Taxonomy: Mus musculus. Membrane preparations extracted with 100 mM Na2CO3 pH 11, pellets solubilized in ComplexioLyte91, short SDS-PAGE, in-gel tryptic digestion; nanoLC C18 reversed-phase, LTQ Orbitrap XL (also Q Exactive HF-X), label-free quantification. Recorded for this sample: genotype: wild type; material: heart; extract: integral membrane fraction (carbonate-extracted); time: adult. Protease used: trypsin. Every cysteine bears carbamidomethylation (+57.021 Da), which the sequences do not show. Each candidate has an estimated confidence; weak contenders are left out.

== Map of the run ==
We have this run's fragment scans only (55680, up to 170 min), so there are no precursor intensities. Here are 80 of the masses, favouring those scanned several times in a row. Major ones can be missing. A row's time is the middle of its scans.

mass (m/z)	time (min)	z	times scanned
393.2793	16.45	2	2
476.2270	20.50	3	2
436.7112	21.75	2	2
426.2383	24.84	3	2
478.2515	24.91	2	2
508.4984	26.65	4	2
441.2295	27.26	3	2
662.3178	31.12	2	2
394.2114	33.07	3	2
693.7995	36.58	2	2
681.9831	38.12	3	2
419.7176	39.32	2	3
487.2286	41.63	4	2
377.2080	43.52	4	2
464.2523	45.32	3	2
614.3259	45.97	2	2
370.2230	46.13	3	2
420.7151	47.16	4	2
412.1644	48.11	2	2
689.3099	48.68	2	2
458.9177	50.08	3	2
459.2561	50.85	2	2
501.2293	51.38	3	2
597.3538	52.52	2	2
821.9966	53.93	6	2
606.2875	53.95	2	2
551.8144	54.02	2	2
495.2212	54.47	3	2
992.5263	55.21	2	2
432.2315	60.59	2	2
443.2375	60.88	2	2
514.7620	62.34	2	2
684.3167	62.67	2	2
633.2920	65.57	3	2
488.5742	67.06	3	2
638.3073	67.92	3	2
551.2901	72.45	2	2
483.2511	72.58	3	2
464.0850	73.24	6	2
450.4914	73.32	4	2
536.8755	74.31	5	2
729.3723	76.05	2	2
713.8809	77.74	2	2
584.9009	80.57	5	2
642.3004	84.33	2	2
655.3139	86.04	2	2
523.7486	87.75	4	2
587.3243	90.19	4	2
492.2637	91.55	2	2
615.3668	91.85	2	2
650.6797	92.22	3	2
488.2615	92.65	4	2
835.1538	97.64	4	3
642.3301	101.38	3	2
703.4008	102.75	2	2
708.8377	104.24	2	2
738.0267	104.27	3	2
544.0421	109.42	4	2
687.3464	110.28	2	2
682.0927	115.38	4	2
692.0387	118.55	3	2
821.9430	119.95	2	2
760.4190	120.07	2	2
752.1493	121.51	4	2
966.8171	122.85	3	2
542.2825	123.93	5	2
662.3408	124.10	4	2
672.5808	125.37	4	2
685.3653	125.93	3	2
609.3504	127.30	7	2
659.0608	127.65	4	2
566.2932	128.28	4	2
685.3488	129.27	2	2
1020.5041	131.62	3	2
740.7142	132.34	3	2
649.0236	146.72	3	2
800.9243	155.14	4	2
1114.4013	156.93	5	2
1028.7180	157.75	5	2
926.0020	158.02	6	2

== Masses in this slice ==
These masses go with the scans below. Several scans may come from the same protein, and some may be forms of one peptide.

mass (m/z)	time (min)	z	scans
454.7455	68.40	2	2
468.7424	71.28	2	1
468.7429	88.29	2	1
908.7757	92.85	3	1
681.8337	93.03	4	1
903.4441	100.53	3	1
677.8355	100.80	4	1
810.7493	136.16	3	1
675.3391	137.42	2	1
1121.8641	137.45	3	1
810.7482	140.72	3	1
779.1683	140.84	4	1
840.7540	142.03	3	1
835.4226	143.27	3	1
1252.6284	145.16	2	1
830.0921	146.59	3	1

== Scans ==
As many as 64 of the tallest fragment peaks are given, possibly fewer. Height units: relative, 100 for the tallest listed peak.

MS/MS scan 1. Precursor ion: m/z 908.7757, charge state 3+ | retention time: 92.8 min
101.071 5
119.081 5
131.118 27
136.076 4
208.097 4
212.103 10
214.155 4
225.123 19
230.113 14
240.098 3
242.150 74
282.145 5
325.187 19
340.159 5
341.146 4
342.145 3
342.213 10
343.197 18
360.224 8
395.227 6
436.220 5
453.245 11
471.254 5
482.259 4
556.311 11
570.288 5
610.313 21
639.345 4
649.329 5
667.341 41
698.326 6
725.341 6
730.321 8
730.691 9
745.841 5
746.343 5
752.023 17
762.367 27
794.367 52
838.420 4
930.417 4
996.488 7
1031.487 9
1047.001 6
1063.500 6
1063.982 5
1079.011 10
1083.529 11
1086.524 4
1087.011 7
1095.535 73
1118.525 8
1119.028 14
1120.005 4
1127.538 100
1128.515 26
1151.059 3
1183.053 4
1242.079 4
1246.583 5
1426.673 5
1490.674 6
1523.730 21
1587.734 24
Fragment annotation:
* 610.31 = y4
* 725.34 = y5 +D
* 838.42 = y6 +L
* 996.49 = y8 +GT
* 1083.53 = y9 +S
* 1246.58 = y10 +Y
* 1490.67 = y12 +PM[Oxidation]
* 745.84 = y12++
* 1587.73 = y13 +P
* 794.37 = y13++
* 930.42 = y16++ +SGQ
* 1079.01 = y19++ +PSL
* 1127.54 = y20++ +P
* 1242.08 = y22++ +TQ
* 242.15 = b2 +LQ
* 343.20 = b3 +T
* 471.25 = b4 +Q
* 1426.67 = y12-CH4SO
* 1523.73 = y13-CH4SO
* 762.37 = y13-CH4SO++
* 1047.00 = y19-CH4SO++
* 1095.54 = y20-CH4SO++
* 1118.53 = y20-H2O++
* 1119.03 = y20-NH3++
* 1183.05 = y21-NH3++
* 225.12 = b2-NH3
* 325.19 = b3-H2O
* 453.25 = b4-H2O
* 214.16 = a2
* 212.10 = int(QT-H2O)
* 230.11 = int(QT)
* 282.15 = int(PPS)
* 342.15 = int(PPM[Oxidation])
* 395.23 = int(PPSL)
* 482.26 = int(PPSLS)
* 570.29 = int(PSLSGQ)
* 101.07 = immonium Q
* 136.08 = immonium Y
* 746.34 = y12++ iso1
Best hit: LQTQPPSLSGQPPM[Oxidation]YSGTLDCFRK
Chance of being right: 99%
Protein: Mitochondrial carnitine/acylcarnitine carrier protein (Slc25a20, Q9Z2Z6)

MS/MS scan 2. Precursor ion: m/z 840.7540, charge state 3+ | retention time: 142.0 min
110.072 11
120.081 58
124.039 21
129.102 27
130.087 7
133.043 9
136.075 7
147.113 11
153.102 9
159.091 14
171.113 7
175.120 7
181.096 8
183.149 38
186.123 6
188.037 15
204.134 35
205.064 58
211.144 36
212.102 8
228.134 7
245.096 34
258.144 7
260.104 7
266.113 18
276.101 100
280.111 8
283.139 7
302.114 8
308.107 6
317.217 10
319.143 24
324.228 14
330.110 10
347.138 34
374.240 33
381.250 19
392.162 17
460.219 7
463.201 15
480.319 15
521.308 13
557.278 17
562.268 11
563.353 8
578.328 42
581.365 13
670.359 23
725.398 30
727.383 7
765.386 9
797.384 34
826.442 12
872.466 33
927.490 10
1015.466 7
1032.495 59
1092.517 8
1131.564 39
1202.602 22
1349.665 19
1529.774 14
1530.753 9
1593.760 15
Fragment annotation:
* 147.11 = y1 +K
* 204.13 = y2 +G
* 317.22 = y3 +L
* 374.24 = y4 +G
* 521.31 = y5 +F
* 578.33 = y6 +G
* 725.40 = y7 +F
* 872.47 = y8 +F
* 1032.50 = y9 +C
* 1131.56 = y10 +V
* 1202.60 = y11 +A
* 1349.67 = y12 +F
* 1593.76 = y14 +PM[Oxidation]
* 797.38 = y14++
* 205.06 = b2 +GM[Oxidation]
* 276.10 = b3 +A
* 347.14 = b4 +A
* 557.28 = b6 +PI
* 670.36 = b7 +I
* 727.38 = b8 +G
* 826.44 = b9 +V
* 927.49 = b10 +T
* 129.10 = y1-H2O
* 130.09 = y1-NH3
* 186.12 = y2-H2O
* 1015.47 = y9-NH3
* 765.39 = y14-CH4SO++
* 212.10 = b3-CH4SO
* 283.14 = b4-CH4SO
* 319.14 = a4
* 171.11 = int(IG)
* 183.15 = int(PI-CO)
* 211.14 = int(PI)
* 228.13 = int(GLG)
* 245.10 = int(PM[Oxidation])
* 258.14 = int(GVT)
* 260.10 = int(VC)
* 280.11 = int(CF-CO)
* 308.11 = int(CF)
* 324.23 = int(PII)
* 381.25 = int(PIIG)
* 392.16 = int(PM[Oxidation]F)
* 463.20 = int(PM[Oxidation]FA)
* 480.32 = int(PIIGV)
* 562.27 = int(PM[Oxidation]FAV)
* 581.37 = int(PIIGVT)
* 120.08 = immonium F
* 133.04 = immonium C(cam)
Best hit: GM[Oxidation]AAPIIGVTPM[Oxidation]FAVCFFGFGLGK
Chance of being right: 99%
Protein: Mitochondrial carnitine/acylcarnitine carrier protein (Slc25a20, Q9Z2Z6)

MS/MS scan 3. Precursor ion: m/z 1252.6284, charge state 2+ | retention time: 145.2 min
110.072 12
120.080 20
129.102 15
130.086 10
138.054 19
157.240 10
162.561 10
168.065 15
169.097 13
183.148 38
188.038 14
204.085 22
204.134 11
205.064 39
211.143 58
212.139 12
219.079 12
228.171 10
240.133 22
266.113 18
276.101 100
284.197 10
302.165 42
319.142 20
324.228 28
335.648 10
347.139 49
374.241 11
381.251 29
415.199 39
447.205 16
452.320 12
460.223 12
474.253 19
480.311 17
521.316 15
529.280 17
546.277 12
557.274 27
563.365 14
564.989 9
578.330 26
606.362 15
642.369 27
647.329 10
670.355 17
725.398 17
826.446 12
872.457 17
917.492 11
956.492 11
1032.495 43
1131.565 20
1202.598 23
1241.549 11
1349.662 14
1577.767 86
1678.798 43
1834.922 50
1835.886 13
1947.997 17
Compared with scan 2, the neutral mass is about 16.00 Da lighter. Shared peaks include that scan's y5, y6, y7, y8, y9, y10, y11 and y12. Moved by the same mass: that scan's y14 to 1577.77.
Fragment annotation:
* 204.13 = y2 +GK
* 374.24 = y4 +GL
* 521.32 = y5 +F
* 578.33 = y6 +G
* 725.40 = y7 +F
* 872.46 = y8 +F
* 1032.50 = y9 +C
* 1131.57 = y10 +V
* 1202.60 = y11 +A
* 1349.66 = y12 +F
* 1577.77 = y14 +PM
* 1678.80 = y15 +T
* 1834.92 = y17 +GV
* 1948.00 = y18 +I
* 205.06 = b2 +GM[Oxidation]
* 276.10 = b3 +A
* 347.14 = b4 +A
* 557.27 = b6 +PI
* 670.36 = b7 +I
* 826.45 = b9 +GV
* 129.10 = y1-H2O
* 130.09 = y1-NH3
* 606.36 = b7-CH4SO
* 319.14 = a4
* 529.28 = a6
* 642.37 = a7
* 169.10 = int(AP)
* 183.15 = int(PI-CO)
* 211.14 = int(PI)
* 219.08 = int(M[Oxidation]A)
* 240.13 = int(AAP)
* 284.20 = int(IIG)
* 324.23 = int(PII)
* 381.25 = int(PIIG)
* 447.21 = int(PMFA)
* 546.28 = int(PMFAV)
* 120.08 = immonium F
Best hit: GM[Oxidation]AAPIIGVTPMFAVCFFGFGLGK
Chance of being right: 99%
Protein: Mitochondrial carnitine/acylcarnitine carrier protein (Slc25a20, Q9Z2Z6)

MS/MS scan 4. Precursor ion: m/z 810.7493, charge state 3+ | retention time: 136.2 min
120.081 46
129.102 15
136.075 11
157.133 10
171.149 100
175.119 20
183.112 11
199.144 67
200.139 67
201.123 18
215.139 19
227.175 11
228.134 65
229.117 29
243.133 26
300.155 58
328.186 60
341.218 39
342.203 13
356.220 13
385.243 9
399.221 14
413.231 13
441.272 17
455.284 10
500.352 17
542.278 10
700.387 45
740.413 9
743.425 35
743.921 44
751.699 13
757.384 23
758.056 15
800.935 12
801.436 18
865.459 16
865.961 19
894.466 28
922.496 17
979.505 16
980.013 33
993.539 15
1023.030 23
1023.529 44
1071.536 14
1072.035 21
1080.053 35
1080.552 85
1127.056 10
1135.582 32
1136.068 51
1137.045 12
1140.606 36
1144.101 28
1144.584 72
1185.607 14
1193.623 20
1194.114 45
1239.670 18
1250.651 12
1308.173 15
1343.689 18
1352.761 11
Fragment annotation:
* 700.39 = y6
* 894.47 = y8 +GH
* 993.54 = y9 +V
* 1140.61 = y10 +F
* 1239.67 = y11 +V
* 1352.76 = y12 +L
* 228.13 = b2 +NL
* 341.22 = b3 +L
* 129.10 = y1-H2O
* 200.14 = a2
* 120.08 = immonium F
Best hit: NLLAGGFGGMCLVFVGHPLDT[Formyl]VK
Chance of being right: 30%
Competing matches: NLLAGGFGGMCLVFVGHPLDTVK[Formyl] [5%]; anything else [65%]
The doubt is over which residue is modified.
Protein: Mitochondrial carnitine/acylcarnitine carrier protein (Slc25a20, Q9Z2Z6), if the peptide is right

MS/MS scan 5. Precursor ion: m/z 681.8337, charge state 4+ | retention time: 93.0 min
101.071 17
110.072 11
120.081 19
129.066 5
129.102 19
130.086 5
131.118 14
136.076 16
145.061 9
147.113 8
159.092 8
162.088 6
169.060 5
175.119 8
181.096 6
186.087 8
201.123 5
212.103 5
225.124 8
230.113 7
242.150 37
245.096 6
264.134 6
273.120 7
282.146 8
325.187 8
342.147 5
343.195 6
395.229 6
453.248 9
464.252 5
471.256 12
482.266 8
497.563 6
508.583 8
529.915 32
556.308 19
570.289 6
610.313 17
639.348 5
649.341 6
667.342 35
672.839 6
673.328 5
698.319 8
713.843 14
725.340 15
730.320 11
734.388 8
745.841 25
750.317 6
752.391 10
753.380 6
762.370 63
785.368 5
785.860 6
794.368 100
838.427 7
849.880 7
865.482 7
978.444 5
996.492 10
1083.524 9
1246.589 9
The same neutral mass as scan 1, in a different charge state and at about the same time. Shared peaks include scan 1's y4, y5, y6, y8, y9, y10, y12++ and y13++.
Fragment annotation:
* 147.11 = y1 +K
* 610.31 = y4 +CFR
* 725.34 = y5 +D
* 838.43 = y6 +L
* 996.49 = y8 +GT
* 1083.52 = y9 +S
* 1246.59 = y10 +Y
* 745.84 = y12++ +PM[Oxidation]
* 497.56 = y12+++
* 794.37 = y13++ +P
* 529.92 = y13+++
* 242.15 = b2 +LQ
* 343.20 = b3 +T
* 471.26 = b4 +Q
* 752.39 = b7 +PPS
* 865.48 = b8 +L
* 129.10 = y1-H2O
* 130.09 = y1-NH3
* 713.84 = y12-CH4SO++
* 762.37 = y13-CH4SO++
* 785.37 = y13-H2O++
* 785.86 = y13-NH3++
* 849.88 = y14-NH3++
* 978.44 = y17-NH3++
* 225.12 = b2-NH3
* 325.19 = b3-H2O
* 453.25 = b4-H2O
* 734.39 = b7-H2O
* 145.06 = int(SG)
* 186.09 = int(GQ)
* 201.12 = int(SL)
* 212.10 = int(QT-H2O)
* 230.11 = int(QT)
* 245.10 = int(PM[Oxidation])
* 264.13 = int(PPS-H2O)
* 273.12 = int(SGQ)
* 282.15 = int(PPS)
* 342.15 = int(PPM[Oxidation])
* 395.23 = int(PPSL)
* 570.29 = int(PSLSGQ)
* 101.07 = immonium Q
* 120.08 = immonium F
* 136.08 = immonium Y
Best hit: LQTQPPSLSGQPPM[Oxidation]YSGTLDCFRK
Chance of being right: 99%
Protein: Mitochondrial carnitine/acylcarnitine carrier protein (Slc25a20, Q9Z2Z6)

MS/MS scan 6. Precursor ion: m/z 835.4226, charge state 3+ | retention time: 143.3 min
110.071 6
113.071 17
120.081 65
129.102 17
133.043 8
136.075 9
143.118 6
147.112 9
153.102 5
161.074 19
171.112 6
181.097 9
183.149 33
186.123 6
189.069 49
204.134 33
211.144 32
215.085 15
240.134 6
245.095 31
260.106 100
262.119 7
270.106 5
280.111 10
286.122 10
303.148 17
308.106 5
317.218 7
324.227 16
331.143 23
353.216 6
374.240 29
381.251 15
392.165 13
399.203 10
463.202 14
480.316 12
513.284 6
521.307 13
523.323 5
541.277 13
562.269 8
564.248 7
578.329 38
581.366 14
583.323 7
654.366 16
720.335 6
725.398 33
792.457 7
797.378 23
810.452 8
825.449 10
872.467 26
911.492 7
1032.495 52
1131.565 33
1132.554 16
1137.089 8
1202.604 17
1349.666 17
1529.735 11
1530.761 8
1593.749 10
The same neutral mass as scan 3, in a different charge state, but 2 min earlier. A modification may sit on another residue here, which would move the fragments between the two sites. The peaks in common include that scan's y5, y6, y7, y8, y9, y10, y11 and y12.
Fragment annotation:
* 147.11 = y1 +K
* 204.13 = y2 +G
* 317.22 = y3 +L
* 374.24 = y4 +G
* 521.31 = y5 +F
* 578.33 = y6 +G
* 725.40 = y7 +F
* 872.47 = y8 +F
* 1032.50 = y9 +C
* 1131.57 = y10 +V
* 1202.60 = y11 +A
* 1349.67 = y12 +F
* 1593.75 = y14 +PM[Oxidation]
* 797.38 = y14++
* 189.07 = b2 +GM
* 260.11 = b3 +A
* 331.14 = b4 +A
* 541.28 = b6 +PI
* 654.37 = b7 +I
* 810.45 = b9 +GV
* 911.49 = b10 +T
* 129.10 = y1-H2O
* 186.12 = y2-H2O
* 161.07 = a2
* 303.15 = a4
* 513.28 = a6
* 143.12 = int(IG-CO)
* 171.11 = int(IG)
* 183.15 = int(PI-CO)
* 211.14 = int(PI)
* 240.13 = int(AAP)
* 245.10 = int(PM[Oxidation])
* 262.12 = int(GFG)
* 280.11 = int(CF-CO)
* 308.11 = int(CF)
* 324.23 = int(PII)
* 353.22 = int(AAPI)
* 381.25 = int(PIIG)
* 392.17 = int(PM[Oxidation]F)
* 463.20 = int(PM[Oxidation]FA)
* 480.32 = int(PIIGV)
* 562.27 = int(PM[Oxidation]FAV)
* 581.37 = int(PIIGVT)
* 120.08 = immonium F
* 133.04 = immonium C(cam)
Best hit: GMAAPIIGVTPM[Oxidation]FAVCFFGFGLGK
Chance of being right: 99%
Protein: Mitochondrial carnitine/acylcarnitine carrier protein (Slc25a20, Q9Z2Z6)

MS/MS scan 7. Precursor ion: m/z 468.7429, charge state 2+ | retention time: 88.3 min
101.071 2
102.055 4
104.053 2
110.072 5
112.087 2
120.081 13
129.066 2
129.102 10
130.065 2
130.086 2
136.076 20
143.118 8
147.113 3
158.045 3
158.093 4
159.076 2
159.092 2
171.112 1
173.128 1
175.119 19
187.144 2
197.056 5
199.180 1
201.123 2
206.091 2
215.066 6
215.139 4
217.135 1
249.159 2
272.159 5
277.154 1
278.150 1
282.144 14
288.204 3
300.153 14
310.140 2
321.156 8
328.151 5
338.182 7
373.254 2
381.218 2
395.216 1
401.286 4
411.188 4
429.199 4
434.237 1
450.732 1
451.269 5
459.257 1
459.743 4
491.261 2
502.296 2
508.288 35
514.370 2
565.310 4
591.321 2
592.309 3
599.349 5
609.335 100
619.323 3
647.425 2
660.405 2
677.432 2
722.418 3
Fragment annotation:
* 175.12 = y1 +R
* 338.18 = y2 +Y
* 451.27 = y3 +L
* 508.29 = y4 +G
* 609.34 = y5 +T
* 722.42 = y6 +I
* 158.05 = b1 +[Formyl]-E
* 215.07 = b2 +G
* 328.15 = b3 +I
* 429.20 = b4 +T
* 158.09 = y1-NH3
* 321.16 = y2-NH3
* 434.24 = y3-NH3
* 491.26 = y4-NH3
* 591.32 = y5-H2O
* 592.31 = y5-NH3
* 381.22 = y7-H2O++
* 197.06 = b2-H2O
* 310.14 = b3-H2O
* 411.19 = b4-H2O
* 300.15 = a3
* 143.12 = int(GI-CO)
* 159.08 = int(TG)
* 171.11 = int(GI)
* 187.14 = int(IT-CO)
* 215.14 = int(IT)
* 249.16 = int(LY-CO)
* 272.16 = int(GIT)
* 277.15 = int(LY)
* 102.06 = immonium E
* 112.09 = immonium R-NH3
* 136.08 = immonium Y
Best hit: [Formyl]-EGITGLYR
Chance of being right: 85%
Competing matches: anything else [15%]
Protein: Mitochondrial carnitine/acylcarnitine carrier protein (Slc25a20, Q9Z2Z6) (or a close relative)

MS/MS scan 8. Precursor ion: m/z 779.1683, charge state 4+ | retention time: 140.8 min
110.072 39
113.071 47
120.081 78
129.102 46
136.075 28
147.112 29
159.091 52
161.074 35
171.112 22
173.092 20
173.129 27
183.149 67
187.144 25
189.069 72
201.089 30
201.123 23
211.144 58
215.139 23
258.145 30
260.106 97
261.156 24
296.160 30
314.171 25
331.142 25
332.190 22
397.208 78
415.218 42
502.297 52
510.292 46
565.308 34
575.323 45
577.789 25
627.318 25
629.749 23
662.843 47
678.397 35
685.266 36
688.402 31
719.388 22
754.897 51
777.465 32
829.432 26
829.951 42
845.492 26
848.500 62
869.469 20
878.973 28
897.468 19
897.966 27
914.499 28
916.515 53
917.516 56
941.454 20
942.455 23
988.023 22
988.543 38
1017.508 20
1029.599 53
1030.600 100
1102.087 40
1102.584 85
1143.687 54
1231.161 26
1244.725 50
Compared with scan 6, this peptide measures about 609.40 Da heavier. The peaks in common include scan 6's b2, b3, b4 and y1. Shifted by that mass, divided by the ion's charge: scan 6's y14++ to 1102.09 (y19++ here).
Fragment annotation:
* 147.11 = y1 +K
* 829.43 = y14++
* 878.97 = y15++ +V
* 914.50 = y16++ +A
* 988.02 = y17++ +F
* 1102.09 = y19++ +PM
* 189.07 = b2 +GM
* 260.11 = b3 +A
* 331.14 = b4 +A
* 129.10 = y1-H2O
* 258.15 = y2-NH3
* 161.07 = a2
* 120.08 = immonium F
* 1102.58 = y19++ iso1
Best hit: GMAAPIIGVTPMFAVCFFGFGLGKKLQQK
Chance of being right: 90%
Protein: Mitochondrial carnitine/acylcarnitine carrier protein (Slc25a20, Q9Z2Z6)

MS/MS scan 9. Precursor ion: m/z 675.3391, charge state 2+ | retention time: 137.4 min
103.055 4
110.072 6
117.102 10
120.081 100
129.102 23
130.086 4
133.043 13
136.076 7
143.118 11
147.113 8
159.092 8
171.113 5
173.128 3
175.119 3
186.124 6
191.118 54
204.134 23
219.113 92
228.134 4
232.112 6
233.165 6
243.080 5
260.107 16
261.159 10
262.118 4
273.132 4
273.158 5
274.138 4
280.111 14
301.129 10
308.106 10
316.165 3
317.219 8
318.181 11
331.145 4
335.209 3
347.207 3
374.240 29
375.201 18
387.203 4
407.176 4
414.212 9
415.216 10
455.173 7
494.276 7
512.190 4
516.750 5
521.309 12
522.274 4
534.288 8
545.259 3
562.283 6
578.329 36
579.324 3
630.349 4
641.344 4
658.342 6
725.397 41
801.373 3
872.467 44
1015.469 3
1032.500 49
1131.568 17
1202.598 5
Relative to scan 3, this peptide measures about 1154.58 Da lighter. Shared peaks include scan 3's y4, y5, y6, y7, y8, y9, y10 and y11.
Fragment annotation:
* 147.11 = y1 +K
* 204.13 = y2 +G
* 317.22 = y3 +L
* 374.24 = y4 +G
* 521.31 = y5 +F
* 578.33 = y6 +G
* 725.40 = y7 +F
* 872.47 = y8 +F
* 1032.50 = y9 +C
* 516.75 = y9++
* 1131.57 = y10 +V
* 1202.60 = y11 +A
* 219.11 = b2 +FA
* 318.18 = b3 +V
* 129.10 = y1-H2O
* 130.09 = y1-NH3
* 186.12 = y2-H2O
* 191.12 = a2
* 143.12 = int(AV-CO)
* 171.11 = int(AV)
* 228.13 = int(GLG)
* 232.11 = int(VC-CO)
* 260.11 = int(VC)
* 262.12 = int(GFG)
* 280.11 = int(CF-CO)
* 308.11 = int(CF)
* 331.15 = int(AVC)
* 375.20 = int(GFGL)
* 407.18 = int(VCF)
* 455.17 = int(CFF)
* 120.08 = immonium F
* 133.04 = immonium C(cam)
Best hit: FAVCFFGFGLGK
Chance of being right: 99%
Protein: Mitochondrial carnitine/acylcarnitine carrier protein (Slc25a20, Q9Z2Z6)

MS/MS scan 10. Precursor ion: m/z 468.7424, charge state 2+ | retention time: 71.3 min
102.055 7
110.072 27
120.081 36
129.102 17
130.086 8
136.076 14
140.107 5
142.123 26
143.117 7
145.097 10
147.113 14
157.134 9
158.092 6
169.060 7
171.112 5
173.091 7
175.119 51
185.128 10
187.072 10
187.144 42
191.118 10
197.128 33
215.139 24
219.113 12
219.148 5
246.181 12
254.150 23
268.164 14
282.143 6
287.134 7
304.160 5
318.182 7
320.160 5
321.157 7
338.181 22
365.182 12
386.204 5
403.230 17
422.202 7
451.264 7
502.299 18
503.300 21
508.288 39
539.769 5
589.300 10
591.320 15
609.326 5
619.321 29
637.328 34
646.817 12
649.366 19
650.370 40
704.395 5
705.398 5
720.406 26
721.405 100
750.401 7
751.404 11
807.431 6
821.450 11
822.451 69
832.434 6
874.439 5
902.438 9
Same precursor as scan 7, but 17 min earlier. A modification may sit on another residue here, which would move the fragments between the two sites. The peaks in common include scan 7's y1, y2, y3 and y4.
Fragment annotation:
* 175.12 = y1 +R
* 338.18 = y2 +Y
* 451.26 = y3 +L
* 508.29 = y4 +G
* 637.33 = y5 +T[Formyl]
* 750.40 = y6 +I
* 807.43 = y7 +G
* 187.07 = b2 +EG
* 158.09 = y1-NH3
* 321.16 = y2-NH3
* 619.32 = y5-H2O
* 169.06 = b2-H2O
* 282.14 = b3-H2O
* 102.06 = a1
* 136.08 = immonium Y
Best hit: EGIT[Formyl]GLYR
Chance of being right: 90%
Protein: Mitochondrial carnitine/acylcarnitine carrier protein (Slc25a20, Q9Z2Z6) (or a close relative)

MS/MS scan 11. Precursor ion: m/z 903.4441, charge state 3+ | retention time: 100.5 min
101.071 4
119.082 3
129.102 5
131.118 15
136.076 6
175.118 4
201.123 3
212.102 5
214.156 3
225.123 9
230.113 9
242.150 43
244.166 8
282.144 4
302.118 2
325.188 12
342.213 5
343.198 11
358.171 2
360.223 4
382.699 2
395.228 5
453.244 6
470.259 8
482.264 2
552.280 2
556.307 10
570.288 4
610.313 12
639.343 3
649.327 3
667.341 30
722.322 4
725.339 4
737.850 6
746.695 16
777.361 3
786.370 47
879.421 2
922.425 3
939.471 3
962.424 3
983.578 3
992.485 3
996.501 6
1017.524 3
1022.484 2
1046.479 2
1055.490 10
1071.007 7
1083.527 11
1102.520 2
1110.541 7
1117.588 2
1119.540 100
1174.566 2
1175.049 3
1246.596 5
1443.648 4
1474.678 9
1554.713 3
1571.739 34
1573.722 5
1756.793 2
Against scan 1, the neutral mass is about 15.99 Da lighter. Shared peaks include scan 1's b2, b3, y4, y5, y8, y9 and y10. Moved by the same mass, divided by the ion's charge: that scan's y12 to 1474.68, y12++ to 737.85, y13 to 1571.74, y13++ to 786.37, y16++ to 922.43.
Fragment annotation:
* 610.31 = y4
* 725.34 = y5 +D
* 939.47 = y7 +TL
* 996.50 = y8 +G
* 1083.53 = y9 +S
* 1246.60 = y10 +Y
* 1474.68 = y12 +PM
* 737.85 = y12++
* 1571.74 = y13 +P
* 786.37 = y13++
* 922.43 = y16++ +SGQ
* 1022.48 = y18++ +SL
* 1071.01 = y19++ +P
* 1119.54 = y20++ +P
* 242.15 = b2 +LQ
* 343.20 = b3 +T
* 129.10 = y1-H2O
* 1554.71 = y13-NH3
* 777.36 = y13-H2O++
* 1110.54 = y20-H2O++
* 1174.57 = y21-H2O++
* 1175.05 = y21-NH3++
* 225.12 = b2-NH3
* 325.19 = b3-H2O
* 453.24 = b4-H2O
* 214.16 = a2
* 201.12 = int(SL)
* 212.10 = int(QT-H2O)
* 230.11 = int(QT)
* 282.14 = int(PPS)
* 358.17 = int(QTQ)
* 395.23 = int(PPSL)
* 570.29 = int(PSLSGQ)
* 101.07 = immonium Q
* 136.08 = immonium Y
Best hit: LQTQPPSLSGQPPMYSGTLDCFRK
Chance of being right: 99%
Protein: Mitochondrial carnitine/acylcarnitine carrier protein (Slc25a20, Q9Z2Z6)

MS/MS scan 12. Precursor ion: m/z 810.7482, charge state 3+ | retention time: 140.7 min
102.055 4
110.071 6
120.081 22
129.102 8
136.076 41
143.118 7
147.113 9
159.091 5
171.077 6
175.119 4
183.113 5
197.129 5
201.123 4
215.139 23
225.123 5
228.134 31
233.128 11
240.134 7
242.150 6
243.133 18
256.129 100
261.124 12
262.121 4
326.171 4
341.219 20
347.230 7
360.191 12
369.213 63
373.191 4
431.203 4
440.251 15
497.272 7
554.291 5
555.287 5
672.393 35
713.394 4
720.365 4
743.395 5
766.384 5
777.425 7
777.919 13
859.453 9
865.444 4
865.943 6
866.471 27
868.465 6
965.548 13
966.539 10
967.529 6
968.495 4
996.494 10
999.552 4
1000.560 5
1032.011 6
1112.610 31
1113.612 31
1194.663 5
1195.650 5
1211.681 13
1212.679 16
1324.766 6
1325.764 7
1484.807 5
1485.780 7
Fragment annotation:
* 147.11 = y1 +K
* 347.23 = y3 +TV
* 672.39 = y6 +PLD
* 866.47 = y8 +GH
* 965.55 = y9 +V
* 1112.61 = y10 +F
* 1211.68 = y11 +V
* 1324.77 = y12 +L
* 1484.81 = y13 +C
* 865.44 = y16++ +GGM
* 256.13 = b2 +[Formyl]-NL
* 369.21 = b3 +L
* 440.25 = b4 +A
* 497.27 = b5 +G
* 554.29 = b6 +G
* 129.10 = y1-H2O
* 1194.66 = y11-NH3
* 228.13 = a2
* 341.22 = a3
* 183.11 = int(TV-H2O)
* 201.12 = int(TV)
* 242.15 = int(LAG)
* 262.12 = int(GGF)
* 326.17 = int(PLD)
* 373.19 = int(CLV)
* 110.07 = immonium H
* 120.08 = immonium F
* 865.94 = y16++ iso1
* 1113.61 = y10 iso1
* 1212.68 = y11 iso1
* 1325.76 = y12 iso1
Best hit: [Formyl]-NLLAGGFGGMCLVFVGHPLDTVK
Chance of being right: 90%
Protein: Mitochondrial carnitine/acylcarnitine carrier protein (Slc25a20, Q9Z2Z6)

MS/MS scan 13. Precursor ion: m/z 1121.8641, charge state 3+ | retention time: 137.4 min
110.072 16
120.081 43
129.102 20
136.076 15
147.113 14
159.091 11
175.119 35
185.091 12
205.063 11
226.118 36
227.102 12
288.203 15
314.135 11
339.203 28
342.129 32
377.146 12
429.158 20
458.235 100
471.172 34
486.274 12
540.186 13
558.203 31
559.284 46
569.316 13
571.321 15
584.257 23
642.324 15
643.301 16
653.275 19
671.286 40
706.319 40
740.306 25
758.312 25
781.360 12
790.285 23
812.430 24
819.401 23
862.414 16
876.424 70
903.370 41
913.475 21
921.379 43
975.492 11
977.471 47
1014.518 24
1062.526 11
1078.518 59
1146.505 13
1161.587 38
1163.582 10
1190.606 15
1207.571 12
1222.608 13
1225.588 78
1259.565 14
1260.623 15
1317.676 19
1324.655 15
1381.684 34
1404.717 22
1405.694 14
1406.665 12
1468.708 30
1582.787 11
Fragment annotation:
* 175.12 = y1 +R
* 458.24 = y4 +PGE
* 559.28 = y5 +T
* 706.32 = y6 +M[Oxidation]
* 819.40 = y7 +I
* 876.42 = y8 +G
* 977.47 = y9 +T
* 1078.52 = y10 +T
* 1225.59 = y11 +F
* 1324.66 = y12 +V
* 1381.68 = y13 +G
* 1468.71 = y14 +S
* 185.09 = b2 +SP
* 314.14 = b3 +E
* 429.16 = b4 +D
* 558.20 = b5 +E
* 671.29 = b6 +L
* 758.31 = b7 +S
* 921.38 = b8 +Y
* 1146.51 = b10 +PQ
* 1259.57 = b11 +L
* 642.32 = y6-CH4SO
* 812.43 = y8-CH4SO
* 913.48 = y9-CH4SO
* 1014.52 = y10-CH4SO
* 1161.59 = y11-CH4SO
* 1207.57 = y11-H2O
* 1317.68 = y13-CH4SO
* 1404.72 = y14-CH4SO
* 540.19 = b5-H2O
* 653.28 = b6-H2O
* 740.31 = b7-H2O
* 903.37 = b8-H2O
* 205.06 = int(GM[Oxidation])
* 226.12 = int(PQ)
* 227.10 = int(PE)
* 339.20 = int(PQL)
* 342.13 = int(PED)
* 377.15 = int(TAGM[Oxidation])
* 471.17 = int(PEDE)
* 486.27 = int(PQLF)
* 584.26 = int(PEDEL)
* 120.08 = immonium F
* 136.08 = immonium Y
Best hit: SPEDELSYPQLFTAGM[Oxidation]LSGVFTTGIM[Oxidation]TPGER
Chance of being right: 99%
Protein: Mitochondrial carnitine/acylcarnitine carrier protein (Slc25a20, Q9Z2Z6)

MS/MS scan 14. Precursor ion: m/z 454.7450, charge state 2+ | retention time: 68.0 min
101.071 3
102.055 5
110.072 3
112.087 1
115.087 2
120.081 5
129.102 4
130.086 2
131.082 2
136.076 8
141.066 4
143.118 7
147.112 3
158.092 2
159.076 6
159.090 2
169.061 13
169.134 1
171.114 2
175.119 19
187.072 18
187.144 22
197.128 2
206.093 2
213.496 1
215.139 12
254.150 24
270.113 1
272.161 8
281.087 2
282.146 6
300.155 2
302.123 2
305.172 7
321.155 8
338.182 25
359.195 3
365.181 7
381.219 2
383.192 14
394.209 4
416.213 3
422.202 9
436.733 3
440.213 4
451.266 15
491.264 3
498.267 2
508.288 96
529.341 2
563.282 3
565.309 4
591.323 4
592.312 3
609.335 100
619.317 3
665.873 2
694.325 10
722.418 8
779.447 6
Compared with scan 10, this peptide measures about 27.99 Da lighter. Recurring here: scan 10's b2, y1, y2, y3 and y4. Moved by the same mass: that scan's y5 to 609.34, y6 to 722.42, y7 to 779.45.
Fragment annotation:
* 175.12 = y1 +R
* 338.18 = y2 +Y
* 451.27 = y3 +L
* 508.29 = y4 +G
* 609.34 = y5 +T
* 305.17 = y5++
* 722.42 = y6 +I
* 779.45 = y7 +G
* 187.07 = b2 +EG
* 300.16 = b3 +I
* 158.09 = y1-NH3
* 321.16 = y2-NH3
* 491.26 = y4-NH3
* 591.32 = y5-H2O
* 592.31 = y5-NH3
* 381.22 = y7-H2O++
* 169.06 = b2-H2O
* 282.15 = b3-H2O
* 383.19 = b4-H2O
* 440.21 = b5-H2O
* 102.06 = a1
* 159.08 = a2
* 272.16 = a3
* 143.12 = int(GI-CO)
* 171.11 = int(GI)
* 187.14 = int(IT-CO)
* 197.13 = int(IT-H2O)
* 215.14 = int(IT)
* 112.09 = immonium R-NH3
* 136.08 = immonium Y
Best hit: EGITGLYR
Chance of being right: 99%
Protein: Mitochondrial carnitine/acylcarnitine carrier protein (Slc25a20, Q9Z2Z6) (or a close relative)

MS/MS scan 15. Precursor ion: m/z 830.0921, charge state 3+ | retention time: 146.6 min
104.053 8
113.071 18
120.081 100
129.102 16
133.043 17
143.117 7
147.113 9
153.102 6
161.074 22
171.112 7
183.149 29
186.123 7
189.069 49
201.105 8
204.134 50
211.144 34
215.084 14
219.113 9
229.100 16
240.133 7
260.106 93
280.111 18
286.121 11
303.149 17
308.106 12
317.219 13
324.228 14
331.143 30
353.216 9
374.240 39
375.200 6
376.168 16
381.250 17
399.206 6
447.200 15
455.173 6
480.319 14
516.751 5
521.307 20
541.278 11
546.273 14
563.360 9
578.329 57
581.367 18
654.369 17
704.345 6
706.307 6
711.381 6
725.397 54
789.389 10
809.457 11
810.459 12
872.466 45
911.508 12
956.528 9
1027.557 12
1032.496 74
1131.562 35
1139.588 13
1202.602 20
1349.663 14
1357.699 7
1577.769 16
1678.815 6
Against scan 3, the neutral mass is about 15.99 Da lighter. The peaks in common include scan 3's y7, y8, y9, y10, y11, y12, y14 and y15. Shifted by that mass: scan 3's b2 to 189.07, b3 to 260.11, b4 to 331.14, b6 to 541.28, b7 to 654.37.
Fragment annotation:
* 147.11 = y1 +K
* 204.13 = y2 +G
* 317.22 = y3 +L
* 374.24 = y4 +G
* 521.31 = y5 +F
* 578.33 = y6 +G
* 725.40 = y7 +F
* 872.47 = y8 +F
* 1032.50 = y9 +C
* 516.75 = y9++
* 1131.56 = y10 +V
* 1202.60 = y11 +A
* 1349.66 = y12 +F
* 1577.77 = y14 +PM
* 789.39 = y14++
* 1678.82 = y15 +T
* 189.07 = b2 +GM
* 260.11 = b3 +A
* 331.14 = b4 +A
* 541.28 = b6 +PI
* 654.37 = b7 +I
* 711.38 = b8 +G
* 810.46 = b9 +V
* 911.51 = b10 +T
* 1139.59 = b12 +PM
* 1357.70 = b14 +FA
* 129.10 = y1-H2O
* 186.12 = y2-H2O
* 161.07 = a2
* 303.15 = a4
* 143.12 = int(IG-CO)
* 171.11 = int(IG)
* 183.15 = int(PI-CO)
* 201.11 = int(PM-CO)
* 211.14 = int(PI)
* 219.11 = int(FA)
* 229.10 = int(PM)
* 240.13 = int(AAP)
* 280.11 = int(CF-CO)
* 308.11 = int(CF)
* 324.23 = int(PII)
* 353.22 = int(AAPI)
* 375.20 = int(GFGL)
* 376.17 = int(PMF)
* 381.25 = int(PIIG)
* 455.17 = int(CFF)
* 480.32 = int(PIIGV)
* 546.27 = int(PMFAV)
* 581.37 = int(PIIGVT)
* 706.31 = int(PMFAVC)
* 104.05 = immonium M
* 120.08 = immonium F
* 133.04 = immonium C(cam)
Best hit: GMAAPIIGVTPMFAVCFFGFGLGK
Chance of being right: 99%
Protein: Mitochondrial carnitine/acylcarnitine carrier protein (Slc25a20, Q9Z2Z6)

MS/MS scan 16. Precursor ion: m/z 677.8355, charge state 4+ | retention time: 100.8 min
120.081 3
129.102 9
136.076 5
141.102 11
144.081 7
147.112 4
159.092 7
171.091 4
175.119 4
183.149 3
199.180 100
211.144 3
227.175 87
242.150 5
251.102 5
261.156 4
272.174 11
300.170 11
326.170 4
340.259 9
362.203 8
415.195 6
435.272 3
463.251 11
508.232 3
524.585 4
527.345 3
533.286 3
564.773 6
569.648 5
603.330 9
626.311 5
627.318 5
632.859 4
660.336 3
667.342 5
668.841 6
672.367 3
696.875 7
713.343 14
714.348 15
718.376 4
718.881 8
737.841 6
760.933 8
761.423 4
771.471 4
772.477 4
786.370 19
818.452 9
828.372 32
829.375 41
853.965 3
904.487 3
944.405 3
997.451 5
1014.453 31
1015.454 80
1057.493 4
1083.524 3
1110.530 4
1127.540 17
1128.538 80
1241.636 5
The same neutral mass as scan 11, in a different charge state and at about the same time. Shared peaks include that scan's b2, y9, y12++ and y13++.
Fragment annotation:
* 147.11 = y1 +K
* 1083.52 = y9
* 737.84 = y12++ +PMY
* 786.37 = y13++ +P
* 524.59 = y13+++
* 714.35 = y19+++
* 242.15 = b2 +LQ
* 129.10 = y1-H2O
* 1110.53 = y20-H2O++
* 326.17 = b3-NH3
* 120.08 = immonium F
* 136.08 = immonium Y
Best hit: LQTQPPSLSGQPPMYSGTLDCFRK
Chance of being right: 90%
Protein: Mitochondrial carnitine/acylcarnitine carrier protein (Slc25a20, Q9Z2Z6)

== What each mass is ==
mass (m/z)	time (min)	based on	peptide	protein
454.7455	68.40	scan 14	EGITGLYR	Slc25a20 (or a close relative)
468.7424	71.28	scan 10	EGIT[Formyl]GLYR	Slc25a20 (or a close relative)
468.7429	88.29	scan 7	[Formyl]-EGITGLYR	Slc25a20 (or a close relative)
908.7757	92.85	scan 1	LQTQPPSLSGQPPM[Oxidation]YSGTLDCFRK	Slc25a20
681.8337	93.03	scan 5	LQTQPPSLSGQPPM[Oxidation]YSGTLDCFRK	Slc25a20
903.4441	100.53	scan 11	LQTQPPSLSGQPPMYSGTLDCFRK	Slc25a20
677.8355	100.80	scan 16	LQTQPPSLSGQPPMYSGTLDCFRK	Slc25a20
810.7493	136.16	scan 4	NLLAGGFGGMCLVFVGHPLDT[Formyl]VK (only a guess)	Slc25a20, if the peptide is right
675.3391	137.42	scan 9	FAVCFFGFGLGK	Slc25a20
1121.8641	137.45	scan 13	SPEDELSYPQLFTAGM[Oxidation]LSGVFTTGIM[Oxidation]TPGER	Slc25a20
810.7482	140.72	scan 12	[Formyl]-NLLAGGFGGMCLVFVGHPLDTVK	Slc25a20
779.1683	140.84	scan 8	GMAAPIIGVTPMFAVCFFGFGLGKKLQQK	Slc25a20
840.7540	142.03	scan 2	GM[Oxidation]AAPIIGVTPM[Oxidation]FAVCFFGFGLGK	Slc25a20
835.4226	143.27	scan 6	GMAAPIIGVTPM[Oxidation]FAVCFFGFGLGK	Slc25a20
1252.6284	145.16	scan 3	GM[Oxidation]AAPIIGVTPMFAVCFFGFGLGK	Slc25a20
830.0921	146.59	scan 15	GMAAPIIGVTPMFAVCFFGFGLGK	Slc25a20

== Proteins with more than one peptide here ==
- Scans 1, 2, 3, 5, 6, 7, 8, 9, 10, 11, 12, 13, 14, 15 and 16: 7 peptides of Mitochondrial carnitine/acylcarnitine carrier protein (Slc25a20, Q9Z2Z6). These scans cover residues 13-35, 38-61 and 66-133 of its 301 residues. 1 of the peptides could also come from a close relative. Scan 4 may belong here too.